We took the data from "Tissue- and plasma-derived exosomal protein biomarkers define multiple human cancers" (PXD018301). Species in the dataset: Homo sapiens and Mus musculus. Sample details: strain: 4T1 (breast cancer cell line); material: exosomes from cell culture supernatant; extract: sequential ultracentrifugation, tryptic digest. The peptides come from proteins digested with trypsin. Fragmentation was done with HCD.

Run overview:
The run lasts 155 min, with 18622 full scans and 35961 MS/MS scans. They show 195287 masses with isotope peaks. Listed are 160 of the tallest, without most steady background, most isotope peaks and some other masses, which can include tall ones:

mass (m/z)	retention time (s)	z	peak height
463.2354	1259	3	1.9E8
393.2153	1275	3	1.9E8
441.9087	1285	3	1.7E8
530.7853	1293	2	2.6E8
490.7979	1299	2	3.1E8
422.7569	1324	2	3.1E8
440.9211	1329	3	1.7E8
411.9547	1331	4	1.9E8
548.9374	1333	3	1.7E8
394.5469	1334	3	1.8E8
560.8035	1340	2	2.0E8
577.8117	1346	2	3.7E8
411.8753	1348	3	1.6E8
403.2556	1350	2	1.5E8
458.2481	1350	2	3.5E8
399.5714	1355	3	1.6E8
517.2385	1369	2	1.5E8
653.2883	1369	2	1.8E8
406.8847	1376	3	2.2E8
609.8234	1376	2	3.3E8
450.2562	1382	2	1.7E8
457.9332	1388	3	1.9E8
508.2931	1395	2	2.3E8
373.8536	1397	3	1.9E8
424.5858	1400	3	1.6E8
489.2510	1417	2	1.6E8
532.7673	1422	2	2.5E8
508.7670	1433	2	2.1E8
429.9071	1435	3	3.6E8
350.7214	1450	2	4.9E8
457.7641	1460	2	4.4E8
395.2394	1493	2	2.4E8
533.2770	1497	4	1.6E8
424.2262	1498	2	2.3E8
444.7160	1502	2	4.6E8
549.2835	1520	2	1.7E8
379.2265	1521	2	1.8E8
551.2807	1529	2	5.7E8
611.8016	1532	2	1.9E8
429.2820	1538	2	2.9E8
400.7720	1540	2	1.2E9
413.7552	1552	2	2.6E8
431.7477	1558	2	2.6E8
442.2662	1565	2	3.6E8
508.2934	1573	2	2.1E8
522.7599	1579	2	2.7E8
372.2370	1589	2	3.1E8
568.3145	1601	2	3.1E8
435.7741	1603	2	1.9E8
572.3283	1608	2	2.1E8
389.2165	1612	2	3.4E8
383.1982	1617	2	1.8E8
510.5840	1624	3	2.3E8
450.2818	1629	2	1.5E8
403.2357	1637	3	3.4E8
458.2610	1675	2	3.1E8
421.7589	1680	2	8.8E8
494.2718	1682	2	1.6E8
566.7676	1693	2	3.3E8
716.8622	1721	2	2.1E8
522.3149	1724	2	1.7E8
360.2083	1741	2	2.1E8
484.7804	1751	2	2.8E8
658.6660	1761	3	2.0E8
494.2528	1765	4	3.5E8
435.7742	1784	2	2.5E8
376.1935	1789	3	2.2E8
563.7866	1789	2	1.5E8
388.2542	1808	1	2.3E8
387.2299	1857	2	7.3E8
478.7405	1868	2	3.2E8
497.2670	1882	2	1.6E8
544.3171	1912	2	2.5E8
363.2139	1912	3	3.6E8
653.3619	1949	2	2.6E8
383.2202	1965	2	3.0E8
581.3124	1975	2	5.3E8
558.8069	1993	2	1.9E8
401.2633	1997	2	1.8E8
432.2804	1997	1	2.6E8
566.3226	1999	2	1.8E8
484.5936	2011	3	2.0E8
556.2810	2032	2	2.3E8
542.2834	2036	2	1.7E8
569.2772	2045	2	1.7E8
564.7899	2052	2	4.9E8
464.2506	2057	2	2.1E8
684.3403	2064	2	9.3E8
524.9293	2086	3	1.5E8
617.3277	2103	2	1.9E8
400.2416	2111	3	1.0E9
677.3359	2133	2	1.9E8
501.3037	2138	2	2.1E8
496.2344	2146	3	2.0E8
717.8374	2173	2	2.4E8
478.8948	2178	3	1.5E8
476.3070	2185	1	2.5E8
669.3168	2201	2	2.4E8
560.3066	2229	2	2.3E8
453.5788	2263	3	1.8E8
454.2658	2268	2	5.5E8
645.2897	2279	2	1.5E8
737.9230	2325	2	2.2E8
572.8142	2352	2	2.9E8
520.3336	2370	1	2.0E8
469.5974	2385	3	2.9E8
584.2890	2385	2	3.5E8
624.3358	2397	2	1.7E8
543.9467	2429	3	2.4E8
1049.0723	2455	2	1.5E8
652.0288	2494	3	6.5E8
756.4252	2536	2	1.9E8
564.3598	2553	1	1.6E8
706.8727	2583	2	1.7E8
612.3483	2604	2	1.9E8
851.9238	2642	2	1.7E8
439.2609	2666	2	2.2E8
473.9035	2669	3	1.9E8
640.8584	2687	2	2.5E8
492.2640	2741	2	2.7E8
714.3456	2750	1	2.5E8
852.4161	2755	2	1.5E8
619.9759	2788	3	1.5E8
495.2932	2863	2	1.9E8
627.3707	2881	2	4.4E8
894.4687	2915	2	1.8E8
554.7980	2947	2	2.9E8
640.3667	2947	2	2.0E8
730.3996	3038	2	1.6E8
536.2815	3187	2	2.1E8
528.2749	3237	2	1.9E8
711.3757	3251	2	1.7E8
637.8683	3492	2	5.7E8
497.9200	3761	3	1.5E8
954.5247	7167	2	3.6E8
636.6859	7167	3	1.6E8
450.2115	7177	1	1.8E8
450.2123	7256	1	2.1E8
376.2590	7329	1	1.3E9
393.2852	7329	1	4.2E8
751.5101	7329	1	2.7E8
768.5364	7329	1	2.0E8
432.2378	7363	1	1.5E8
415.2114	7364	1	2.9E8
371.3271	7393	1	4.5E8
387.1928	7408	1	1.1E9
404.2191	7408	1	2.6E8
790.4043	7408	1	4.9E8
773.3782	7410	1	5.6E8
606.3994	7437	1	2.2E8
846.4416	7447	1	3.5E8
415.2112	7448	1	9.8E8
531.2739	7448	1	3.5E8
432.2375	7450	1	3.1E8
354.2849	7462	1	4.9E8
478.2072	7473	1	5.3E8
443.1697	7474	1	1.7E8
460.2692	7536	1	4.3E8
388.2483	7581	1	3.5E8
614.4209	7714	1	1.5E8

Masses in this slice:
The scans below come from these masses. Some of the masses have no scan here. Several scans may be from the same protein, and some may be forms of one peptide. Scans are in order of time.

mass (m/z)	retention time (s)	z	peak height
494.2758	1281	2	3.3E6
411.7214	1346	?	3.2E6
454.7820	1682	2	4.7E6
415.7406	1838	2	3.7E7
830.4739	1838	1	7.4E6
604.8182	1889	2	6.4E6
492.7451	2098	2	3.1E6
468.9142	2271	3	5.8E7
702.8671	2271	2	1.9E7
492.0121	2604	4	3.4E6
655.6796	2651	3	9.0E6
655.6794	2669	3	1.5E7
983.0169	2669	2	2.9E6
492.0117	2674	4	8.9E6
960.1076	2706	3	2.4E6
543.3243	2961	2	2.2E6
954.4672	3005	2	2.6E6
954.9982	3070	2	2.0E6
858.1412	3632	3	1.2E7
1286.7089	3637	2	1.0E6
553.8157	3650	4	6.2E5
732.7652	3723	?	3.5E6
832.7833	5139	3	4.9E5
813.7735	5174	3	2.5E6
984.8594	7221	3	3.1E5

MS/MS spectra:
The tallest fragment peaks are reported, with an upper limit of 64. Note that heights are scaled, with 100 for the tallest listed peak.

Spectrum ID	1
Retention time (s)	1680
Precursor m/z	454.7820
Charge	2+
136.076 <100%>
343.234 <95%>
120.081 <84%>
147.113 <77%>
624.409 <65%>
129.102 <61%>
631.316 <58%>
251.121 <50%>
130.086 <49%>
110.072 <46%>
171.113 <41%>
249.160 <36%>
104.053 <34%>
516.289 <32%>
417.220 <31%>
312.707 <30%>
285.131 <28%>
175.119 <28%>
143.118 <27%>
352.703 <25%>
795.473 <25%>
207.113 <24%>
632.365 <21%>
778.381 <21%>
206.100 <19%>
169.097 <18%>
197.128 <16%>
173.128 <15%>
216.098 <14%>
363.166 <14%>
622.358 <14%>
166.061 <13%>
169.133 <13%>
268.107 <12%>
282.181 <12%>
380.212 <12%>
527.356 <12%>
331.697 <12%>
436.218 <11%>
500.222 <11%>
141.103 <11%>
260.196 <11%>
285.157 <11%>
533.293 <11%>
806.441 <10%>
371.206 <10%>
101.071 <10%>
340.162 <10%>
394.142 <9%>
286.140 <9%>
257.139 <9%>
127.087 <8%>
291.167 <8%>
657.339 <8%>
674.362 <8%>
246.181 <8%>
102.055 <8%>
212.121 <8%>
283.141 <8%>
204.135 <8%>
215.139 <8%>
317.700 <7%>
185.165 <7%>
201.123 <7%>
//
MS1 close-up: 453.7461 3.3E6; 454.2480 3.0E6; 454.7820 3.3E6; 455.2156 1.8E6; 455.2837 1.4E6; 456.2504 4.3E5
Peaks accounted for: y1 +K = 147.113; y2 +V = 246.181; y3 +P = 343.234; y5 +AL = 527.356; y6 +P = 624.409; y6(2+) = 312.707; y8 +GN = 795.473; b2 +LG = 171.113; b3 +N = 285.157; y1-H2O = 129.102; y1-NH3 = 130.086; b5-NH3 = 436.218; a2 = 143.118; internal PAL = 282.181; internal NPA = 283.141; internal GNPA = 340.162
Interpretation: LGNPALPVK [99%]
Further peaks fit a co-eluting peptide: MFDVGGQR, 2+, precursor 455.22. Ions: y1 = 175.119; b3 = 394.142; y4 = 417.220; y5 = 516.289; y6 = 631.316; y7 = 778.381

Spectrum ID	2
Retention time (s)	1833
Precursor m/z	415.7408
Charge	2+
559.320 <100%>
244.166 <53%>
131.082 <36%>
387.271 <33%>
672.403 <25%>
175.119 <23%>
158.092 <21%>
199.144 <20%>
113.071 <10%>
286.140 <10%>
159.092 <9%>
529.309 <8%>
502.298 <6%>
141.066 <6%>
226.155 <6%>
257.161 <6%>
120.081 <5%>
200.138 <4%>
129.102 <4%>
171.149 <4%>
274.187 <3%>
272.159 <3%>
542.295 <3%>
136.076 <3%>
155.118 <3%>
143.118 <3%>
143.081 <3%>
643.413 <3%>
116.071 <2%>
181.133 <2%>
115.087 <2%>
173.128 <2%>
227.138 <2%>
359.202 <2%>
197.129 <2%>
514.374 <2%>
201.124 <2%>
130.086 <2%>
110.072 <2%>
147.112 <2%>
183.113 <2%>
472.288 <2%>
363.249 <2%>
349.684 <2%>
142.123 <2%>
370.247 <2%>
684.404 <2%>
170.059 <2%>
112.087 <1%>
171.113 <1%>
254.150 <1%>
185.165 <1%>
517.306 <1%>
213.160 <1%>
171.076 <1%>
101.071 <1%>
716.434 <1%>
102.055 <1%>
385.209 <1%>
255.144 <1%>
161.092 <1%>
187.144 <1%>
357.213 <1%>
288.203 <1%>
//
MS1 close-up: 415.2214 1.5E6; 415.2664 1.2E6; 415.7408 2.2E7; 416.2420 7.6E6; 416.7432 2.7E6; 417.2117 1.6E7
Peaks accounted for: y1 +R = 175.119; y2 +V = 274.187; y3 +L = 387.271; y4 +D = 502.298; y5 +G = 559.320; y6 +L = 672.403; b3 +ASL = 272.159; y1-NH3 = 158.092; y2-NH3 = 257.161; y3-NH3 = 370.247; y5-NH3 = 542.295; b2-H2O = 141.066; b3-H2O = 254.150; a2 = 131.082; a3 = 244.166; internal LG-CO = 143.118; internal LG = 171.113; internal SL-CO = 173.128; internal SL-H2O = 183.113; internal LV-CO = 185.165; internal SL = 201.124; internal LV = 213.160; internal LGD = 286.140; internal GDLV = 385.209; immonium R-NH3 = 112.087
Interpretation: ASLGDLVR [99%]

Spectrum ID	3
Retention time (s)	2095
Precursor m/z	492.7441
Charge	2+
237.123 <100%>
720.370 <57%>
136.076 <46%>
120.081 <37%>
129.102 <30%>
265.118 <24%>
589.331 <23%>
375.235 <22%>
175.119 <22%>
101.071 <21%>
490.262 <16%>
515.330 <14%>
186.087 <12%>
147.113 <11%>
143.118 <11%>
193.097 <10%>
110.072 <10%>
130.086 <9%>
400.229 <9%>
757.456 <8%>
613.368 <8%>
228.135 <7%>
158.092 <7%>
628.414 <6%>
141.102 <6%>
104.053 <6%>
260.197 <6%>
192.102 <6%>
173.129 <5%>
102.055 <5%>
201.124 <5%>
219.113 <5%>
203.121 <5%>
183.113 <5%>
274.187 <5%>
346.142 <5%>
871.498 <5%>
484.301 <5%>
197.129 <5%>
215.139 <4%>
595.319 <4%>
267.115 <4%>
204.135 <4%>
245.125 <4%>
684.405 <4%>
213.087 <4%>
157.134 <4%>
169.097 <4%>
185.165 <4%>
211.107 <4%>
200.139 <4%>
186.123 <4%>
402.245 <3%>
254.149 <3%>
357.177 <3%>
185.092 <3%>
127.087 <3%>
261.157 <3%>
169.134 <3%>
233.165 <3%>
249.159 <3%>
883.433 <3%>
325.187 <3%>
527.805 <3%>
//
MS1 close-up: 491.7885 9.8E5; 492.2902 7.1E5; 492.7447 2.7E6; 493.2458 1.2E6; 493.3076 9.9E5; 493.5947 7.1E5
Peaks accounted for: y1 +R = 175.119; y3 +LS = 375.235; y4 +D = 490.262; y5 +V = 589.331; y6 +M = 720.370; y7 +Y = 883.433; b2 +TY = 265.118; y1-NH3 = 158.092; y2-NH3 = 245.125; a2 = 237.123; internal LS-CO = 173.129; internal LS-H2O = 183.113; internal LS = 201.124; internal MVD = 346.142; immonium M = 104.053; immonium Y = 136.076
Interpretation: TYMVDLSR [99%]

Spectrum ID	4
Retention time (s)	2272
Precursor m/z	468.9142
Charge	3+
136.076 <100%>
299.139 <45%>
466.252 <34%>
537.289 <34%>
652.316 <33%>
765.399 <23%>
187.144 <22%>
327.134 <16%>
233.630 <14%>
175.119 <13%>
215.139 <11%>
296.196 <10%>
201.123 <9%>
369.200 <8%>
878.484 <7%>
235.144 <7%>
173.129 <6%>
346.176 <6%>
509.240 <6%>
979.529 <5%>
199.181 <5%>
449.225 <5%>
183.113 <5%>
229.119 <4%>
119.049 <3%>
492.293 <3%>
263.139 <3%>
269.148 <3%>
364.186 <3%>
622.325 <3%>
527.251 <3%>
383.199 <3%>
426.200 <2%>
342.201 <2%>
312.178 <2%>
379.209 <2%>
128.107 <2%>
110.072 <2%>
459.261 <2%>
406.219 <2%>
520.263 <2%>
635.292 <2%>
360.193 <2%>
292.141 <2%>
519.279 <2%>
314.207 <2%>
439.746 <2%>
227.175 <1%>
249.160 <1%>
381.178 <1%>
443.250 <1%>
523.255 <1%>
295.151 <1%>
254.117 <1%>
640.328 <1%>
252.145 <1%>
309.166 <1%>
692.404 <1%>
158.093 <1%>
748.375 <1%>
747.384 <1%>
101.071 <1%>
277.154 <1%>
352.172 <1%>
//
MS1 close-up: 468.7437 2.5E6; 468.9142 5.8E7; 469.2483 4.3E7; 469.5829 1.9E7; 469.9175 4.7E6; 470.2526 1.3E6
Peaks accounted for: y1 +R = 175.119; y2 +H = 312.178; y3 +G = 369.200; y4 +P = 466.252; y4(2+) = 233.630; y5 +A = 537.289; y5(2+) = 269.148; y6 +D = 652.316; y7 +I = 765.399; y7(2+) = 383.199; y8 +I = 878.484; y8(2+) = 439.746; y9 +T = 979.529; b2 +YY = 327.134; b3 +V = 426.200; b4 +T = 527.251; b5 +I = 640.328; y1-NH3 = 158.093; y2-NH3 = 295.151; y3-NH3 = 352.172; y4-NH3 = 449.225; y5-NH3 = 520.263; y6-NH3 = 635.292; y7-H2O = 747.384; y7-NH3 = 748.375; b4-H2O = 509.240; b5-H2O = 622.325; a2 = 299.139; internal VT-CO = 173.129; internal VT-H2O = 183.113; internal TI-CO = 187.144; internal II-CO = 199.181; internal VT = 201.123; internal TI = 215.139; internal II = 227.175; internal ID = 229.119; internal YV-CO = 235.144; internal YV = 263.139; internal PGH = 292.141; internal VTI-H2O = 296.196; internal VTI = 314.207; internal IID = 342.201; internal YVT-H2O = 346.176; internal YVT = 364.186; internal TIID = 443.250; immonium H = 110.072; immonium Y = 136.076
Interpretation: YYVTIIDAPGHR [99%]

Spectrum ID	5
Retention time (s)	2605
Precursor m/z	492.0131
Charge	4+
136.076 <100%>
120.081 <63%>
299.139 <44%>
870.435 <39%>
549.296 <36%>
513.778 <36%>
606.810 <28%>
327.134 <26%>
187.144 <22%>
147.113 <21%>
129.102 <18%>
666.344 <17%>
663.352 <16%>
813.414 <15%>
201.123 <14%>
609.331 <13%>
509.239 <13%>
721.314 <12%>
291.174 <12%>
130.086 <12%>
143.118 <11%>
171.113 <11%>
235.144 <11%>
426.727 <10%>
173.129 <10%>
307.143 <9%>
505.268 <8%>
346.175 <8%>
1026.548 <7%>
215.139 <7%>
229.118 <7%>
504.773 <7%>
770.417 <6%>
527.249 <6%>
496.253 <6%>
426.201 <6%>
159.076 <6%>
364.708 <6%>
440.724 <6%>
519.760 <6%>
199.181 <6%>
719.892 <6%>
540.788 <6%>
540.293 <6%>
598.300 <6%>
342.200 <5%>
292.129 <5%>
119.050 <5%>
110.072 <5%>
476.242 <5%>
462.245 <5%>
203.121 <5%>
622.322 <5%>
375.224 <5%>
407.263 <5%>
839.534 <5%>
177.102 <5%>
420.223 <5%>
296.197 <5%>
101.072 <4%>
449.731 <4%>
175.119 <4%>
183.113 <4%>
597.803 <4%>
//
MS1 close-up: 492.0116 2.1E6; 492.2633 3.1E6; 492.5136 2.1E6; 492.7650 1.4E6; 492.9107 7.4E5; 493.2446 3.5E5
Relative to scan 4, this peptide measures about 560.30 Da heavier. The peaks in common include scan 4's b2, b3 and b4. Shifted by that mass, divided by the ion's charge: that scan's y4 to 1026.548 (y8 here), y4(2+) to 513.778 (y8(2+) here), y5(2+) to 549.296 (y9(2+) here), y7(2+) to 663.352 (y11(2+) here), y8(2+) to 719.892 (y12(2+) here).
Peaks accounted for: y1 +K = 147.113; y3 +FI = 407.263; y8 = 1026.548; y8(2+) = 513.778; y9(2+) +A = 549.296; y10(2+) +D = 606.810; y11(2+) +I = 663.352; y12(2+) +I = 719.892; y13(2+) +T = 770.417; b2 +YY = 327.134; b3 +V = 426.201; b4 +T = 527.249; y1-H2O = 129.102; y1-NH3 = 130.086; y4-NH3 = 505.268; y8-H2O(2+) = 504.773; y9-H2O(2+) = 540.293; y9-NH3(2+) = 540.788; y10-H2O(2+) = 597.803; y10-NH3(2+) = 598.300; b4-H2O = 509.239; b5-H2O = 622.322; a2 = 299.139; internal VT-CO = 173.129; internal VT-H2O = 183.113; internal TI-CO = 187.144; internal VT = 201.123; internal TI = 215.139; internal ID = 229.118; internal IID = 342.200; immonium H = 110.072; immonium F = 120.081; immonium Y = 136.076
Interpretation: YYVTIIDAPGH[Carbamidomethyl]RDFIK [55%] or YYVTIIDAPGHRD[Carbamidomethyl]FIK [15%]

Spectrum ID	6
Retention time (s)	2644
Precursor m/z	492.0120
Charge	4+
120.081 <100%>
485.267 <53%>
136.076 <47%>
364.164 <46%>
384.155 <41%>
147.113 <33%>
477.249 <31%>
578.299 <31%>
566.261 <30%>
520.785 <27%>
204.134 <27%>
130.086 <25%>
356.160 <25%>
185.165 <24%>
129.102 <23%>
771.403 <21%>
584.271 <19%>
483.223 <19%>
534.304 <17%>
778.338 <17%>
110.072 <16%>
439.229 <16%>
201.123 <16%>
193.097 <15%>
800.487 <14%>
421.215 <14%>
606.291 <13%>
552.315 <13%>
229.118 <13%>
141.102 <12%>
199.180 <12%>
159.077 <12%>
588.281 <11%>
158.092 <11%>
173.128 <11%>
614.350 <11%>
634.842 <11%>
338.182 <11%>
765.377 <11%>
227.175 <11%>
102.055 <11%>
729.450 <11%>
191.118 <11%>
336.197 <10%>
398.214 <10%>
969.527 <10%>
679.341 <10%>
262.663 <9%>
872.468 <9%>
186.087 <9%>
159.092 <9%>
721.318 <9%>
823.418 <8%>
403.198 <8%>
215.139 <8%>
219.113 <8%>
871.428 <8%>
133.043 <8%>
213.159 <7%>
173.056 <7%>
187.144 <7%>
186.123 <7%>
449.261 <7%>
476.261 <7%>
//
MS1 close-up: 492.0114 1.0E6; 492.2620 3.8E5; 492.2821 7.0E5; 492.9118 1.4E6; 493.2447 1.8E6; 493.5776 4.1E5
Peaks accounted for: y1 +K = 147.113; y3(2+) +FI = 204.134; y7 = 872.468; y8 +P = 969.527; y8(2+) = 485.267; y9(2+) +A = 520.785; y10(2+) +D = 578.299; y11(2+) +I = 634.842; b2 +[Carbamidomethyl]-YY = 384.155; b3 +V = 483.223; b4 +T = 584.271; y1-H2O = 129.102; y1-NH3 = 130.086; y8-H2O(2+) = 476.261; b4-H2O = 566.261; b5-H2O = 679.341; a1 = 193.097; a2 = 356.160; internal VT-CO = 173.128; internal TI-CO = 187.144; internal II-CO = 199.180; internal VT = 201.123; internal TI = 215.139; internal II = 227.175; internal ID = 229.118; immonium H = 110.072; immonium F = 120.081; immonium Y = 136.076
Interpretation: [Carbamidomethyl]-YYVTIIDAPGHRDFIK [70%]

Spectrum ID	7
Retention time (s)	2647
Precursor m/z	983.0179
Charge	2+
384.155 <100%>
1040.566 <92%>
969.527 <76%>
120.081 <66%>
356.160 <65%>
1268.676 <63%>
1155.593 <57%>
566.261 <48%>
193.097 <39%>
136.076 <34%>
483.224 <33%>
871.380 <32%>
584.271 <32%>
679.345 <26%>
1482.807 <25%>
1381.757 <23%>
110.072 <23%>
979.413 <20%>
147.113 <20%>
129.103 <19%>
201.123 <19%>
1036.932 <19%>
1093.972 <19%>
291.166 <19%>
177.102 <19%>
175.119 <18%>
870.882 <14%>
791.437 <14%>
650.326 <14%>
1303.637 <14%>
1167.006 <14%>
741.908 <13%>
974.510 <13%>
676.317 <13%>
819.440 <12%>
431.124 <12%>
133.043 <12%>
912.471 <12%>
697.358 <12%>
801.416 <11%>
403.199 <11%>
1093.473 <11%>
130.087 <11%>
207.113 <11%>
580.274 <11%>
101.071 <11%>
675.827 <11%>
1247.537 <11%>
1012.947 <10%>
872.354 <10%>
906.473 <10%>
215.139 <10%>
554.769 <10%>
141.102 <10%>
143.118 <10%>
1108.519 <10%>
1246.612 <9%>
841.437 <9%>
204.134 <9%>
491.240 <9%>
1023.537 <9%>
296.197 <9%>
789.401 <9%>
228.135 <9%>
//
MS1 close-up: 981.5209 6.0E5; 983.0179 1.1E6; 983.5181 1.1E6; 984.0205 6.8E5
Peaks accounted for: y1 +K = 147.113; y8 = 969.527; y9 +A = 1040.566; y10 +D = 1155.593; y11 +I = 1268.676; y12 +I = 1381.757; y13 +T = 1482.807; y13(2+) = 741.908; y14(2+) +V = 791.437; b2 +[Carbamidomethyl]-YY = 384.155; b3 +V = 483.224; b4 +T = 584.271; b5 +I = 697.358; y1-H2O = 129.103; y1-NH3 = 130.087; y9-NH3 = 1023.537; b4-H2O = 566.261; b5-H2O = 679.345; a1 = 193.097; a2 = 356.160; precursor-NH3(2+) = 974.510; internal VT = 201.123; internal TI = 215.139; immonium H = 110.072; immonium F = 120.081; immonium Y = 136.076
Interpretation: [Carbamidomethyl]-YYVTIIDAPGHRDFIK [70%]

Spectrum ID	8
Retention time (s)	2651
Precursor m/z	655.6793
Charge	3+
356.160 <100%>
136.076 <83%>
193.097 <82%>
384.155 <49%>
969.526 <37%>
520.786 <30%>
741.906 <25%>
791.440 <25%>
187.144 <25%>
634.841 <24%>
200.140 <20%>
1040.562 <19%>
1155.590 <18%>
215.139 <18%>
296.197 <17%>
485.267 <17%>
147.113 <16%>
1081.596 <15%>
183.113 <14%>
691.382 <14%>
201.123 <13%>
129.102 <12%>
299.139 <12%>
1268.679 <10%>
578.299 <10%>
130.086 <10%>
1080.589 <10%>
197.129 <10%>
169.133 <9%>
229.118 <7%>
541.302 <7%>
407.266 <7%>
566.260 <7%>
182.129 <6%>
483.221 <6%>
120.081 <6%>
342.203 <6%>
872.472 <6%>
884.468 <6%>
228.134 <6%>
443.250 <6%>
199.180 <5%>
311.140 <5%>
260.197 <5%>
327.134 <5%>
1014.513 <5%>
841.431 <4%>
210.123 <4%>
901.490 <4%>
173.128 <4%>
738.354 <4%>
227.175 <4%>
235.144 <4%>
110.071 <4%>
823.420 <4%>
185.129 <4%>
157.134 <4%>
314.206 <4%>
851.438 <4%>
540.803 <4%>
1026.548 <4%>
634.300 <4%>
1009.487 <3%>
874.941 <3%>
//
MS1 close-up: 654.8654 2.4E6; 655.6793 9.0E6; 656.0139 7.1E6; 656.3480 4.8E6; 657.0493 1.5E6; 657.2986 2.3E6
Peaks accounted for: y1 +K = 147.113; y2 +I = 260.197; y3 +F = 407.266; y7 = 872.472; y8 +P = 969.526; y8(2+) = 485.267; y9 +A = 1040.562; y9(2+) = 520.786; y10 +D = 1155.590; y10(2+) = 578.299; y11 +I = 1268.679; y11(2+) = 634.841; y12(2+) +I = 691.382; y13(2+) +T = 741.906; y14(2+) +V = 791.440; b2 +[Carbamidomethyl]-YY = 384.155; b3 +V = 483.221; y1-H2O = 129.102; y1-NH3 = 130.086; b4-H2O = 566.260; a1 = 193.097; a2 = 356.160; internal VT-CO = 173.128; internal VT-H2O = 183.113; internal TI-CO = 187.144; internal TI-H2O = 197.129; internal II-CO = 199.180; internal VT = 201.123; internal TI = 215.139; internal II = 227.175; internal ID = 229.118; internal VTI-H2O = 296.197; internal VTI = 314.206; internal IID = 342.203; internal TIID = 443.250; immonium H = 110.071; immonium F = 120.081; immonium Y = 136.076
Interpretation: [Carbamidomethyl]-YYVTIIDAPGHRDFIK [55%]

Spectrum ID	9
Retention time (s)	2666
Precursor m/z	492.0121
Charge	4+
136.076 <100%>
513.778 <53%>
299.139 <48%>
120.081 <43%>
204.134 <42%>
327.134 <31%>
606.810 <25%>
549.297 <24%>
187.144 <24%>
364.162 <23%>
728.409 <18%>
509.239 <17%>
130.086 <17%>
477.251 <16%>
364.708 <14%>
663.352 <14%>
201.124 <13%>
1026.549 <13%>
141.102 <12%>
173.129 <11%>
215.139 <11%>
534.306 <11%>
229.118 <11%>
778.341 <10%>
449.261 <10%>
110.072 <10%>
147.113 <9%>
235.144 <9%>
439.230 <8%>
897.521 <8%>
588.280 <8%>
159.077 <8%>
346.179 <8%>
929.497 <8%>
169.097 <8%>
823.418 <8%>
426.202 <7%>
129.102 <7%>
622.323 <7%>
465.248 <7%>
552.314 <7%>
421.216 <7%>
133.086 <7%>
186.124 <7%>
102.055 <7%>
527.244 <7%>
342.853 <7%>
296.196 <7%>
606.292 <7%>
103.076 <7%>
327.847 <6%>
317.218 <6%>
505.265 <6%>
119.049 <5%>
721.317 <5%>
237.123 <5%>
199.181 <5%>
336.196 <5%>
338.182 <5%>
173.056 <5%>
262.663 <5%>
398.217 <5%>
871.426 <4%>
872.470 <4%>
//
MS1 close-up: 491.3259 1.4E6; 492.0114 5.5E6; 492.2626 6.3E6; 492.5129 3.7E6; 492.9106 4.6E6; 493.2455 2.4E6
Peaks accounted for: y1 +K = 147.113; y3(2+) +FI = 204.134; y6 +H[Carbamidomethyl]RD = 872.470; y7 +G = 929.497; y7(2+) = 465.248; y8 +P = 1026.549; y8(2+) = 513.778; y8(3+) = 342.853; y9(2+) +A = 549.297; y10(2+) +D = 606.810; y11(2+) +I = 663.352; b2 +YY = 327.134; b3 +V = 426.202; b4 +T = 527.244; y1-H2O = 129.102; y1-NH3 = 130.086; y4-NH3 = 505.265; b4-H2O = 509.239; b5-H2O = 622.323; a2 = 299.139; internal AP-CO = 141.102; internal AP = 169.097; internal VT-CO = 173.129; internal TI-CO = 187.144; internal VT = 201.124; internal TI = 215.139; internal ID = 229.118; immonium H = 110.072; immonium F = 120.081; immonium Y = 136.076
Interpretation: YYVTIIDAPGH[Carbamidomethyl]RDFIK [50%] or YYVTIIDAPGHRD[Carbamidomethyl]FIK [15%] or YYVTIIDAPGHRDFIK[Carbamidomethyl] [10%]

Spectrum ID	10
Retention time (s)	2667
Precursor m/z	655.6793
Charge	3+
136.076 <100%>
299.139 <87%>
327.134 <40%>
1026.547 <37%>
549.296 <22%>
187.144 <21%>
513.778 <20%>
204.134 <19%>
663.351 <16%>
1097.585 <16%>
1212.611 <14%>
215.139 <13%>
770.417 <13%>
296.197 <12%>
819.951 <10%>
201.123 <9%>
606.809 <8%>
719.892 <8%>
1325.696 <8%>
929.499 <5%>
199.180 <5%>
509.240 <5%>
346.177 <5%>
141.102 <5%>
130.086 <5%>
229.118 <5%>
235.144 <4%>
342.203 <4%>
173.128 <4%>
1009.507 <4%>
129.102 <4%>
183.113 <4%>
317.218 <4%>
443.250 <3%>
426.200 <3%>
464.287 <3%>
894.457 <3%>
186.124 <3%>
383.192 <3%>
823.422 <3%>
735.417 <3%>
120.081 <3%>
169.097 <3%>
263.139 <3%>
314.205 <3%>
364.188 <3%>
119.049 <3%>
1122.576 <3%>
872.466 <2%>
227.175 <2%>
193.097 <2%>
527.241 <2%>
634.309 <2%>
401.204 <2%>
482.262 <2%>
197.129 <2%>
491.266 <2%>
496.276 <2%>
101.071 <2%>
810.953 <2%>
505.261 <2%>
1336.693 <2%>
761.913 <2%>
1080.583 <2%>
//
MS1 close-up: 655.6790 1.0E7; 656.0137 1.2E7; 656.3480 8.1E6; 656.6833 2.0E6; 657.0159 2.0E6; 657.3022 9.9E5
Peaks accounted for: -
Interpretation: unidentified

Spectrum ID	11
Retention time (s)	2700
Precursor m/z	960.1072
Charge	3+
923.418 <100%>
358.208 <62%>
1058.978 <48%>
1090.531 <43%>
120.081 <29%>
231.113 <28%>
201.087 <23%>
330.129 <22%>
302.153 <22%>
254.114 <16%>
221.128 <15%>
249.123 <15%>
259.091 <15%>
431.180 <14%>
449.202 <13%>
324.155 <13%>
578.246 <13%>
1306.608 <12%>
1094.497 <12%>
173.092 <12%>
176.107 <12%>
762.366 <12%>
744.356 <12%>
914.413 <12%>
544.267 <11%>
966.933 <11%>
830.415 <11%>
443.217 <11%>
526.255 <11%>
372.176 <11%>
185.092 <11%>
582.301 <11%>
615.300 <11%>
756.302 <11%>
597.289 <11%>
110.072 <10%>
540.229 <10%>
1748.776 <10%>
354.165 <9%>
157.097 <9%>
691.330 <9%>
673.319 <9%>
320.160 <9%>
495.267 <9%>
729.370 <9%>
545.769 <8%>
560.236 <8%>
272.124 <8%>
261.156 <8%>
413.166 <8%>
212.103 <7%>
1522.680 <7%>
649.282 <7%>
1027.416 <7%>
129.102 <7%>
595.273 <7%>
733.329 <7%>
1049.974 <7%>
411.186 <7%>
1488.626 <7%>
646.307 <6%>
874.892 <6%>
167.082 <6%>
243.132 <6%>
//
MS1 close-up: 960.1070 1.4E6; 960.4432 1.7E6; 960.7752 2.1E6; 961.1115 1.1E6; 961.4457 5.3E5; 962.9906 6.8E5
Peaks accounted for: y2 +NK = 261.156; y3 +P = 358.208; y4 +H = 495.267; y5 +S = 582.301; y6 +F = 729.370; y7 +T = 830.415; y9 +PY = 1090.531; y9(2+) = 545.769; y11 +SE = 1306.608; y13 +SE = 1522.680; y15 +PE = 1748.776; y15(2+) = 874.892; y16(2+) +P = 923.418; y17(2+) +S = 966.933; y19(2+) +PS = 1058.978; y20(2+) +A = 1094.497; b2 +FT = 249.123; b3 +A = 320.160; b4 +E = 449.202; b5 +E = 578.246; b6 +L = 691.330; b7 +A = 762.366; y1-H2O = 129.102; y16-H2O(2+) = 914.413; y19-H2O(2+) = 1049.974; b2-H2O = 231.113; b3-H2O = 302.153; b5-H2O = 560.236; b6-H2O = 673.319; b7-H2O = 744.356; a2 = 221.128; internal PS-CO = 157.097; internal PS-H2O = 167.082; internal TA = 173.092; internal PS = 185.092; internal AE = 201.087; internal PN = 212.103; internal EL = 243.132; internal PSS-H2O = 254.114; internal EE = 259.091; internal PSS = 272.124; internal PPE = 324.155; internal AEE = 330.129; internal EEL-H2O = 354.165; internal EEL = 372.176; internal SPPE = 411.186; internal TAEE = 431.180; internal PPESE = 540.229; internal PSSPPE = 595.273; internal PYTFSH = 733.329; immonium H = 110.072; immonium F = 120.081
Interpretation: FTAEELAPSSPPESESEPYTFSHPNK [99%]

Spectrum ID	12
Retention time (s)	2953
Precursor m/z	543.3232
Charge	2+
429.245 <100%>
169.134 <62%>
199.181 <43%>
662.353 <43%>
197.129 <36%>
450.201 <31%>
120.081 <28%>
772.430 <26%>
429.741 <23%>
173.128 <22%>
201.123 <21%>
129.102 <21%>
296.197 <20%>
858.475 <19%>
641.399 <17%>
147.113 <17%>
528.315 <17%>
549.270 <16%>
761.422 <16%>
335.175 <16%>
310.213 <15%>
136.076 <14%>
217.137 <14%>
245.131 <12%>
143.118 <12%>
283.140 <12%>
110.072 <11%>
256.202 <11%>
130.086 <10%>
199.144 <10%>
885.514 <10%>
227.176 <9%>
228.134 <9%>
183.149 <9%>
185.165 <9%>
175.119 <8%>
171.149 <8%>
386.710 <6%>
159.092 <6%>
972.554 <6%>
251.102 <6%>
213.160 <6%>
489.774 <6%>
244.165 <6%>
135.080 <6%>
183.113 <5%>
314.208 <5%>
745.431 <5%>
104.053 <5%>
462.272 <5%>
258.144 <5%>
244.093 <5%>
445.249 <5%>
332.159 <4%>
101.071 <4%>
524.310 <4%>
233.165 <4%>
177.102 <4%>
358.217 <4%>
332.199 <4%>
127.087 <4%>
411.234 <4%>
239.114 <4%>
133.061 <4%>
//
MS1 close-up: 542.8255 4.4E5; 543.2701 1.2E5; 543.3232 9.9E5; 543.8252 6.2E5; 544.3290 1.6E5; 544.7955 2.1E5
Peaks accounted for: y1 +K = 147.113; y4 +PGQ = 429.245; y5 +V = 528.315; y6 +L = 641.399; y9 +SLM = 972.554; b2 +LS = 201.123; b3 +L = 314.208; b4 +M = 445.249; y1-H2O = 129.102; y1-NH3 = 130.086; y2-NH3 = 258.144; y4-H2O = 411.234; b2-H2O = 183.113; b3-H2O = 296.197; a2 = 173.128; internal PGQ = 283.140; internal LVP = 310.213; internal LML = 358.217; immonium Q = 101.071; immonium M = 104.053
Interpretation: LSLMLVPGQK [99%]

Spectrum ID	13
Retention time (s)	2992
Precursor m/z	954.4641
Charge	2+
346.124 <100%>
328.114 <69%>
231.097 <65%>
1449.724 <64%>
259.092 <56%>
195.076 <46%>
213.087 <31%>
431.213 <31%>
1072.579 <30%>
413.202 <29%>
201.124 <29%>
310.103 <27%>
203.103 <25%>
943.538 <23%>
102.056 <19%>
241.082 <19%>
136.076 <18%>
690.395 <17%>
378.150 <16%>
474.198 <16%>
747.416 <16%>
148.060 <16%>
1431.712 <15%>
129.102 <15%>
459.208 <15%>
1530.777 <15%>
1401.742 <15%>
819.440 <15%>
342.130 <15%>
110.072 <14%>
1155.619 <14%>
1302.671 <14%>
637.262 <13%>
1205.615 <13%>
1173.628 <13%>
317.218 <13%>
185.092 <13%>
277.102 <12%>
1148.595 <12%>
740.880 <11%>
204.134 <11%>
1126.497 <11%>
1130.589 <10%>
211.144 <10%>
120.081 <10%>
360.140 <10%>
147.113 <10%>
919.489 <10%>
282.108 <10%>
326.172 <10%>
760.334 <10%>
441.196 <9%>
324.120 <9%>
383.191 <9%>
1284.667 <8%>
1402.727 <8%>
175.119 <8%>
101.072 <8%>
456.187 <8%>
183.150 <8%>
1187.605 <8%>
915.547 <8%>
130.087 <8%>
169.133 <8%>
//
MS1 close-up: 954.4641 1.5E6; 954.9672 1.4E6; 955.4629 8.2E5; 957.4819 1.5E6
Peaks accounted for: y1 +E = 148.060; y2 +E = 277.102; y3 +T = 378.150; y7 = 760.334; y10 +HTQ = 1126.497; y13 +PLL = 1449.724; b2 +ET = 231.097; b3 +D = 346.124; b4 +I = 459.208; b8 = 919.489; b10 +TQ = 1148.595; b11 +G = 1205.615; b12 +P = 1302.671; b13 +V = 1401.742; b14 +E = 1530.777; y2-H2O = 259.092; y3-H2O = 360.140; y13-H2O = 1431.712; b2-H2O = 213.087; b3-H2O = 328.114; b4-H2O = 441.196; b10-H2O = 1130.589; b11-H2O = 1187.605; b12-H2O = 1284.667; a1 = 102.056; a2 = 203.103; a4 = 431.213; internal IP-CO = 183.150; internal IP = 211.144; internal DIP = 326.172; internal GPVE = 383.191; internal PLLHTQ = 690.395; immonium Q = 101.072; immonium H = 110.072
Interpretation: ETDIPLLHTQGPVETEE [99%]

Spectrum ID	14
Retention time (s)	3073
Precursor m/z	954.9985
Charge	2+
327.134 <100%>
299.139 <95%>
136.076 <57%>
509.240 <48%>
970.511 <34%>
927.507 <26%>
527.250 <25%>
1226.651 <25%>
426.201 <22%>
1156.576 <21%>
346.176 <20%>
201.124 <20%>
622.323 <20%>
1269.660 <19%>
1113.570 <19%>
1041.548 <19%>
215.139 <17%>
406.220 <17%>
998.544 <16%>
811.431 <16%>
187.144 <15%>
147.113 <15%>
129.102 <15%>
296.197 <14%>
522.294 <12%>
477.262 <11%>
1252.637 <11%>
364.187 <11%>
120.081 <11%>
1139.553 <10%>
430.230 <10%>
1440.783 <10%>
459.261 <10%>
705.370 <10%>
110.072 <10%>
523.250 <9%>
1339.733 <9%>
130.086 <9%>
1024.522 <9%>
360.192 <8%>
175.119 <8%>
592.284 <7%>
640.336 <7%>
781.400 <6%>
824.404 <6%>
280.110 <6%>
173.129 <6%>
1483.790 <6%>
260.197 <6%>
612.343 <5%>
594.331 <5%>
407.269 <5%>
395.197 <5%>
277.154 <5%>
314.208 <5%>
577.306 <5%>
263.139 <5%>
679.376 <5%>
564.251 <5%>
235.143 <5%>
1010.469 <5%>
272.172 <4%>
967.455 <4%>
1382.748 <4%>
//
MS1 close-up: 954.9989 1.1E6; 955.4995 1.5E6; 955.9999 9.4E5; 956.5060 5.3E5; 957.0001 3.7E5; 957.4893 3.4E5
Compared with scan 4, the neutral mass is about 504.26 Da heavier. Shared peaks include scan 4's b2, b3, b4 and b5. Shifted by that mass: scan 4's y1 to 679.376 (y5 here), y4 to 970.511 (y8 here), y5 to 1041.548 (y9 here), y6 to 1156.576 (y10 here), y7 to 1269.660 (y11 here).
Peaks accounted for: y1 +K = 147.113; y2 +I = 260.197; y3 +F = 407.269; y4 +D = 522.294; y5 +R[Deamidated] = 679.376; y8 +PGH = 970.511; y9 +A = 1041.548; y10 +D = 1156.576; y11 +I = 1269.660; y12 +I = 1382.748; y13 +T = 1483.790; b2 +YY = 327.134; b3 +V = 426.201; b4 +T = 527.250; b5 +I = 640.336; y1-H2O = 129.102; y1-NH3 = 130.086; y9-NH3 = 1024.522; y10-NH3 = 1139.553; y11-NH3 = 1252.637; b4-H2O = 509.240; b5-H2O = 622.323; a2 = 299.139; a5 = 612.343; internal VT-CO = 173.129; internal TI-CO = 187.144; internal VT = 201.124; internal TI = 215.139; internal YV-CO = 235.143; internal YV = 263.139; internal VTI-H2O = 296.197; internal VTI = 314.208; internal YVT-H2O = 346.176; internal YVT = 364.187; internal PGHR[Deamidated]D = 564.251; immonium H = 110.072; immonium F = 120.081; immonium Y = 136.076
Interpretation: YYVTIIDAPGHR[Deamidated]DFIK [90%]

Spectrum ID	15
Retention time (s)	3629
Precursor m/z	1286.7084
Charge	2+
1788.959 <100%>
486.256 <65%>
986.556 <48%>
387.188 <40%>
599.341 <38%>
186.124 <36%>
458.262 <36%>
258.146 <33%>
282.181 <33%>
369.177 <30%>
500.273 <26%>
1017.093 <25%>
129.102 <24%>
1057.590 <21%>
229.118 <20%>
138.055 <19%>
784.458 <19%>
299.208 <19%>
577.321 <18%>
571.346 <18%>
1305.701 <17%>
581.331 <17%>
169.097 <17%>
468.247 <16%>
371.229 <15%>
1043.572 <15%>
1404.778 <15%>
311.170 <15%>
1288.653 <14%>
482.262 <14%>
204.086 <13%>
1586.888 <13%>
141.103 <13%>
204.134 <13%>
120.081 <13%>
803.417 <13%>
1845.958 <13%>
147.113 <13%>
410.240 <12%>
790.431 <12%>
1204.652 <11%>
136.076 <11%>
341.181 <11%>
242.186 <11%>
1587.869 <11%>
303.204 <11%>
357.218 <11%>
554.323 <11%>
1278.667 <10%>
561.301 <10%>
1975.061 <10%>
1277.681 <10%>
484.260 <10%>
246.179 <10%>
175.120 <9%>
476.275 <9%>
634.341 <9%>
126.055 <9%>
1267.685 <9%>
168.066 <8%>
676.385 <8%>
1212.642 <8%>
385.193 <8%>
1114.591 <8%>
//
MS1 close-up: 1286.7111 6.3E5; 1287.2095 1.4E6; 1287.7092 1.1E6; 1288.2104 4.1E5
Peaks accounted for: y1 +K = 147.113; y2 +V = 246.179; y4 +TE = 476.275; y5 +T = 577.321; y6 +V = 676.385; y7 +N = 790.431; y9 +PV = 986.556; y10 +A = 1057.590; y11 +F = 1204.652; y12 +T = 1305.701; y13 +V = 1404.778; y17 = 1788.959; b2 +VE = 229.118; b4 +TG = 387.188; b5 +V = 486.256; b6 +L = 599.341; b7 +K[Carbamidomethyl] = 784.458; y1-H2O = 129.102; y3-H2O = 357.218; y4-H2O = 458.262; b4-H2O = 369.177; b5-H2O = 468.247; b6-H2O = 581.331; a6 = 571.346; internal AP-CO = 141.103; internal AP = 169.097; internal TGV = 258.146; internal LK[Carbamidomethyl] = 299.208; internal PVN = 311.170; internal TGVL = 371.229; internal PGMV = 385.193; internal PVNV = 410.240; internal PGMVV = 484.260; immonium F = 120.081
Interpretation: VETGVLK[Carbamidomethyl]PGMVVTFAPVNVTTEVK [75%]

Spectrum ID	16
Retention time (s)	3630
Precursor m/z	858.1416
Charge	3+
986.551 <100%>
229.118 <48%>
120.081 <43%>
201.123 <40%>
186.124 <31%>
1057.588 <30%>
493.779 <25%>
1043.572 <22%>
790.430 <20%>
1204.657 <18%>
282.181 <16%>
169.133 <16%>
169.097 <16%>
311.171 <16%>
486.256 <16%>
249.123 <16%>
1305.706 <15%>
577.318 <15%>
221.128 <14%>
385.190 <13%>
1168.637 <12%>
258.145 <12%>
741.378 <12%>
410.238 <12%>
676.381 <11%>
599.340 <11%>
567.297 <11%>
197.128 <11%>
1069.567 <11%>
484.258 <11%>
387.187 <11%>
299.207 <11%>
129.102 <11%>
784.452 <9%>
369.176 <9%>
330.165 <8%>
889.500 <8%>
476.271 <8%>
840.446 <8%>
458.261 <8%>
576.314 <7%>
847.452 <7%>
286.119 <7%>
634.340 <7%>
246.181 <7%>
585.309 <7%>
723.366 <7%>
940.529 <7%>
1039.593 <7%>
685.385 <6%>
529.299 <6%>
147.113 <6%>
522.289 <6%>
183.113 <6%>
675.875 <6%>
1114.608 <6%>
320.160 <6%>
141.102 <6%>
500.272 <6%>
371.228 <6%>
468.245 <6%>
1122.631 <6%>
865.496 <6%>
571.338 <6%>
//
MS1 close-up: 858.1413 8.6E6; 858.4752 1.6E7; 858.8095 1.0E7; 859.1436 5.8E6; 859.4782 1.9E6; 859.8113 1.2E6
Peaks accounted for: y1 +K = 147.113; y2 +V = 246.181; y4 +TE = 476.271; y5 +T = 577.318; y6 +V = 676.381; y7 +N = 790.430; y8 +V = 889.500; y9 +P = 986.551; y9(2+) = 493.779; y10 +A = 1057.588; y10(2+) = 529.299; y11 +F = 1204.657; y12 +T = 1305.706; b2 +VE = 229.118; b3 +T = 330.165; b4 +G = 387.187; b5 +V = 486.256; b6 +L = 599.340; b7 +K[Carbamidomethyl] = 784.452; b10 +PGM = 1069.567; b11 +V = 1168.637; y1-H2O = 129.102; y4-H2O = 458.261; b4-H2O = 369.176; b5-H2O = 468.245; b11-NH3(2+) = 576.314; b13-H2O(2+) = 675.875; a2 = 201.123; internal AP-CO = 141.102; internal AP = 169.097; internal PV-CO = 169.133; internal PV = 197.128; internal TF-CO = 221.128; internal TF = 249.123; internal TGV = 258.145; internal PGM = 286.119; internal LK[Carbamidomethyl] = 299.207; internal PVN = 311.171; internal TFA = 320.160; internal TGVL = 371.228; internal PGMV = 385.190; internal PVNV = 410.238; internal PGMVV = 484.258; internal PGMVVT = 585.309; immonium F = 120.081
Interpretation: VETGVLK[Carbamidomethyl]PGMVVTFAPVNVTTEVK [75%] or VETGVLKPGM[Carbamidomethyl]VVTFAPVNVTTEVK [15%]

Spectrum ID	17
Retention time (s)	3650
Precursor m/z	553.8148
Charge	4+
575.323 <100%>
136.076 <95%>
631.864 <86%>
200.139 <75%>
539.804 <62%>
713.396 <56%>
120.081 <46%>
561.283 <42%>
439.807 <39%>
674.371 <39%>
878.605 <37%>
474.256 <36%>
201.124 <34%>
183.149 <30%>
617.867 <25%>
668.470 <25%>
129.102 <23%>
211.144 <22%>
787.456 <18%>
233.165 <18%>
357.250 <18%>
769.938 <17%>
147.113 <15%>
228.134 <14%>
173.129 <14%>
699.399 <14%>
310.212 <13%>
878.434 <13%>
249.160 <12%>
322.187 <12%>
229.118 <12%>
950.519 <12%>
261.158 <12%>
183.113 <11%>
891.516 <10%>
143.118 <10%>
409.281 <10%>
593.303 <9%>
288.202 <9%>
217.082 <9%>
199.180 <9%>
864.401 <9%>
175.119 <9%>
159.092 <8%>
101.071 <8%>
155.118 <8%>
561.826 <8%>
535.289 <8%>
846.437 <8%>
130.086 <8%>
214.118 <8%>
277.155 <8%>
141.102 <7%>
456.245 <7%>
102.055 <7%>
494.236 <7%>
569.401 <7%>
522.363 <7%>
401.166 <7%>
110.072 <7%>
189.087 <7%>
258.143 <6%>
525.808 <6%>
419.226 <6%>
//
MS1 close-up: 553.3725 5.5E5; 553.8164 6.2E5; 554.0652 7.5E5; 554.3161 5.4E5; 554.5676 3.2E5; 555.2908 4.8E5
Peaks accounted for: y1 +K = 147.113; y4 +PTE = 474.256; y5 +S = 561.283; y6 +L = 674.371; y7 +L = 787.456; y8 +Y = 950.519; b9(2+) = 539.804; b10(2+) +A = 575.323; b11(2+) +I = 631.864; b12(2+) +Y = 713.396; b13(2+) +L = 769.938; y1-H2O = 129.102; y1-NH3 = 130.086; y2-H2O = 258.143; y4-H2O = 456.245; y4-NH3(2+) = 229.118; internal SL-CO = 173.129; internal SL-H2O = 183.113; internal PI-CO = 183.149; internal SL = 201.124; internal PI = 211.144; internal IY-CO = 249.160; internal IY = 277.155; immonium E = 102.055; immonium Y = 136.076
Interpretation: RREPIPSLEAIYLLSPTEK [90%]
Further peaks fit a co-eluting peptide: NIPIVVLPLK, 2+, precursor 553.37. Ions: b2 = 228.134; y3 = 357.250; y5 = 569.401; y6 = 668.470; y8 = 878.605

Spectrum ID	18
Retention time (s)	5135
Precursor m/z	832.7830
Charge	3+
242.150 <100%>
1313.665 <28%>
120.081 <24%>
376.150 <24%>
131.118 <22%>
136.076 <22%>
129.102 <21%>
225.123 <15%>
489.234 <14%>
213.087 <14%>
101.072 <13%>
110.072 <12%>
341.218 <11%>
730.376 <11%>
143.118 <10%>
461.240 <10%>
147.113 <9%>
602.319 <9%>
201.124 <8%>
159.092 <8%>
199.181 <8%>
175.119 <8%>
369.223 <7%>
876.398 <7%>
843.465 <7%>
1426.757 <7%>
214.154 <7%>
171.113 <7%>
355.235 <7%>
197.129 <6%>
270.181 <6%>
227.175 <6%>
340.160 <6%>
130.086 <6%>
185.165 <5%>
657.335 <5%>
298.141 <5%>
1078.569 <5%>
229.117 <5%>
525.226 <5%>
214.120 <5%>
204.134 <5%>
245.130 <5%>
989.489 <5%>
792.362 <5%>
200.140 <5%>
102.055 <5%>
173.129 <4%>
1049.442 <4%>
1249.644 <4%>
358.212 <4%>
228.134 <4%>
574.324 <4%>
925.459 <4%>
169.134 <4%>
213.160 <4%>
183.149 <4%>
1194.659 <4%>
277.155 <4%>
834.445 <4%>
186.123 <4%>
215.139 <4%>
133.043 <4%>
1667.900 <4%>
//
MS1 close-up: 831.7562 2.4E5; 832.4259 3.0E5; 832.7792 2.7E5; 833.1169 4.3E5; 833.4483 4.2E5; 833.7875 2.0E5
Peaks accounted for: y1 +K = 147.113; y6 = 876.398; y7 +L = 989.489; y10 +PVQ = 1313.665; y10(2+) = 657.335; y11 +L = 1426.757; y13 +LQ = 1667.900; y13(2+) = 834.445; y17(2+) = 1078.569; b2 +LQ = 242.150; b3 +V = 341.218; y1-H2O = 129.102; y1-NH3 = 130.086; b2-NH3 = 225.123; a2 = 214.154; internal VP-CO = 169.134; internal VP = 197.129; internal IL-CO = 199.181; internal QV-CO = 200.140; internal PD = 213.087; internal IL = 227.175; internal QV = 228.134; internal YI = 277.155; internal ILQ = 355.235; internal PDY = 376.150; internal PDYI = 489.234; internal PDYIL = 602.319; internal PDYILQ = 730.376; immonium Q = 101.072; immonium H = 110.072; immonium F = 120.081; immonium Y = 136.076; immonium W = 159.092
Interpretation: LQVPDYILQLPVQLH[Carbamidomethyl]DFSWK [30%] or LQVPDYILQLPVQLHD[Carbamidomethyl]FSWK [10%]

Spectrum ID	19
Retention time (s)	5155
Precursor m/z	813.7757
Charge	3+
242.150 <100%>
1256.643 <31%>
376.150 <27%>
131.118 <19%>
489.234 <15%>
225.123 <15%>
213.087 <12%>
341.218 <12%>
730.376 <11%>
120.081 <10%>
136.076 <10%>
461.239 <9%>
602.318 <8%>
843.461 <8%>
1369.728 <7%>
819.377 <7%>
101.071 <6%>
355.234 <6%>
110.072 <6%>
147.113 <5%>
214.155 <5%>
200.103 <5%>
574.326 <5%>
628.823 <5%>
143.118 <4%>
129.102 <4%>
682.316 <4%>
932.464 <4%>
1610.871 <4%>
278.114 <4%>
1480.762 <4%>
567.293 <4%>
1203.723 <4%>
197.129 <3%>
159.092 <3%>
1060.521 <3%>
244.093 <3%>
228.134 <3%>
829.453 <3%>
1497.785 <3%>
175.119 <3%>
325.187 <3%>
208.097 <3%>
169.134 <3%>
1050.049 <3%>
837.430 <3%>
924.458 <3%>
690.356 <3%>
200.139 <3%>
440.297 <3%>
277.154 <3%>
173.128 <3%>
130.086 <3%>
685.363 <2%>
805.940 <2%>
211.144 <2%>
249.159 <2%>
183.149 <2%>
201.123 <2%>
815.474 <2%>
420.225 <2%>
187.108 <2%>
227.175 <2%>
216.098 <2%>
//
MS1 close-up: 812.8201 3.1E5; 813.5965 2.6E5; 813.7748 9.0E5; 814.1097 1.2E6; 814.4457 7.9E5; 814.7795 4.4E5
Peaks accounted for: y1 +K = 147.113; y3 +SW = 420.225; y4 +F = 567.293; y5 +D = 682.316; y6 +H = 819.377; y7 +L = 932.464; y8 +Q = 1060.521; y10 +PV = 1256.643; y10(2+) = 628.823; y11 +L = 1369.728; y11(2+) = 685.363; y12 +Q = 1497.785; y13 +L = 1610.871; y13(2+) = 805.940; y17(2+) = 1050.049; b2 +LQ = 242.150; b3 +V = 341.218; b7 = 829.453; y1-H2O = 129.102; y1-NH3 = 130.086; y12-NH3 = 1480.762; b2-NH3 = 225.123; a2 = 214.155; internal VP-CO = 169.134; internal LP-CO = 183.149; internal VP = 197.129; internal QV-CO = 200.139; internal LP = 211.144; internal PD = 213.087; internal IL = 227.175; internal QV = 228.134; internal YI-CO = 249.159; internal YI = 277.154; internal QVP = 325.187; internal ILQ = 355.234; internal PDY = 376.150; internal PDYI = 489.234; internal PDYIL = 602.318; internal PVQLHD = 690.356; internal PDYILQ = 730.376; immonium Q = 101.071; immonium H = 110.072; immonium F = 120.081; immonium Y = 136.076; immonium W = 159.092
Interpretation: LQVPDYILQLPVQLHDFSWK [99%]

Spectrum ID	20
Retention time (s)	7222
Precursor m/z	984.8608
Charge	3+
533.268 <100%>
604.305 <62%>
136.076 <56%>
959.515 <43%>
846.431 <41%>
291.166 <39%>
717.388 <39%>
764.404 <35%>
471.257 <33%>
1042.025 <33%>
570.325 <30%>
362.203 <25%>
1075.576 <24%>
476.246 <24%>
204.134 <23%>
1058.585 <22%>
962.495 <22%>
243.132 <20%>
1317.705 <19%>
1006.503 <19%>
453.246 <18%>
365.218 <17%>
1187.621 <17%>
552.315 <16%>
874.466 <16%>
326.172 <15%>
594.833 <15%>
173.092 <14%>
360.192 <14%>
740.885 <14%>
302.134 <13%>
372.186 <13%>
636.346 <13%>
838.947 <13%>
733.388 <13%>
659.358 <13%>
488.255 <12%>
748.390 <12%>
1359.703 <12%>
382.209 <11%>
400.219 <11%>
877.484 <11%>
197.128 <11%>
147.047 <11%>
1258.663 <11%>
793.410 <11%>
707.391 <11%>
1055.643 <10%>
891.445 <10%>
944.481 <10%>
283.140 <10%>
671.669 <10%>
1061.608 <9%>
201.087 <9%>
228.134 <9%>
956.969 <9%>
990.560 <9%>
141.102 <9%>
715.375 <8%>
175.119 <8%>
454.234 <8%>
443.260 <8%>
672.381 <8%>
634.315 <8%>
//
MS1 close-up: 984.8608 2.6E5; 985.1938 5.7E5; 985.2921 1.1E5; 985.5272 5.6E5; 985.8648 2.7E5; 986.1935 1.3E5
Peaks accounted for: -
Interpretation: unassigned

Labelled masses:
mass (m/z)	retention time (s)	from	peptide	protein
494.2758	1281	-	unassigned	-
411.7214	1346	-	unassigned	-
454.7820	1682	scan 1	LGNPALPVK	Cdcp1
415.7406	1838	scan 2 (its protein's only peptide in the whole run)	ASLGDLVR	NOXA1 (rests on one peptide)
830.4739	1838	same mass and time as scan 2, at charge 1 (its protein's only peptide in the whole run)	ASLGDLVR	NOXA1 (rests on one peptide)
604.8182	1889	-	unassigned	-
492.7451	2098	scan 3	TYMVDLSR	Cdcp1
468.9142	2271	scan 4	YYVTIIDAPGHR	Eef1a1 (or a close relative)
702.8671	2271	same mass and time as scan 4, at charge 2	YYVTIIDAPGHR	Eef1a1 (or a close relative)
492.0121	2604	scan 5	YYVTIIDAPGH[Carbamidomethyl]RDFIK (uncertain)	Eef1a1 (or a close relative), if the peptide is right
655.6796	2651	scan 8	[Carbamidomethyl]-YYVTIIDAPGHRDFIK (uncertain)	Eef1a1 (or a close relative), if the peptide is right
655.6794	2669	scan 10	unassigned	-
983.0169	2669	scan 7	[Carbamidomethyl]-YYVTIIDAPGHRDFIK (uncertain)	Eef1a1 (or a close relative), if the peptide is right
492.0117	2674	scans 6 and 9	[Carbamidomethyl]-YYVTIIDAPGHRDFIK (uncertain)	Eef1a1 (or a close relative), if the peptide is right
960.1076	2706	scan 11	FTAEELAPSSPPESESEPYTFSHPNK	Cdcp1
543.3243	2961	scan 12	LSLMLVPGQK	Cdcp1
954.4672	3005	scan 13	ETDIPLLHTQGPVETEE	Cdcp1
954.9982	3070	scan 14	YYVTIIDAPGHR[Deamidated]DFIK	Eef1a1 (or a close relative)
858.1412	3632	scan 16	VETGVLK[Carbamidomethyl]PGMVVTFAPVNVTTEVK (site uncertain)	Eef1a1 (or a close relative)
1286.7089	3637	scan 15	VETGVLK[Carbamidomethyl]PGMVVTFAPVNVTTEVK (uncertain)	Eef1a1 (or a close relative), if the peptide is right
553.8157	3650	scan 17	RREPIPSLEAIYLLSPTEK	Stxbp2
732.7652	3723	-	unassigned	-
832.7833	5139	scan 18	LQVPDYILQLPVQLH[Carbamidomethyl]DFSWK (only a guess)	Cdcp1, if the peptide is right
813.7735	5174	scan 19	LQVPDYILQLPVQLHDFSWK	Cdcp1
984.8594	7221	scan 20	unassigned	-

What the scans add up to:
- Scans 1, 3, 11, 12, 13 and 19: 6 peptides of CUB domain-containing protein 1 (Cdcp1, Q5U462). These scans cover residues 46-54, 344-351, 430-449, 457-466, 785-810 and 817-833 of its 833 residues. Scan 18 may belong here too.
- Scans 4, 14 and 16: 3 peptides of Elongation factor 1-alpha 1 (Eef1a1, P10126). These scans cover residues 85-100 and 267-290 of its 462 residues. Each could also come from a close relative. Scans 5, 6, 7, 8, 9 and 15 may belong here too.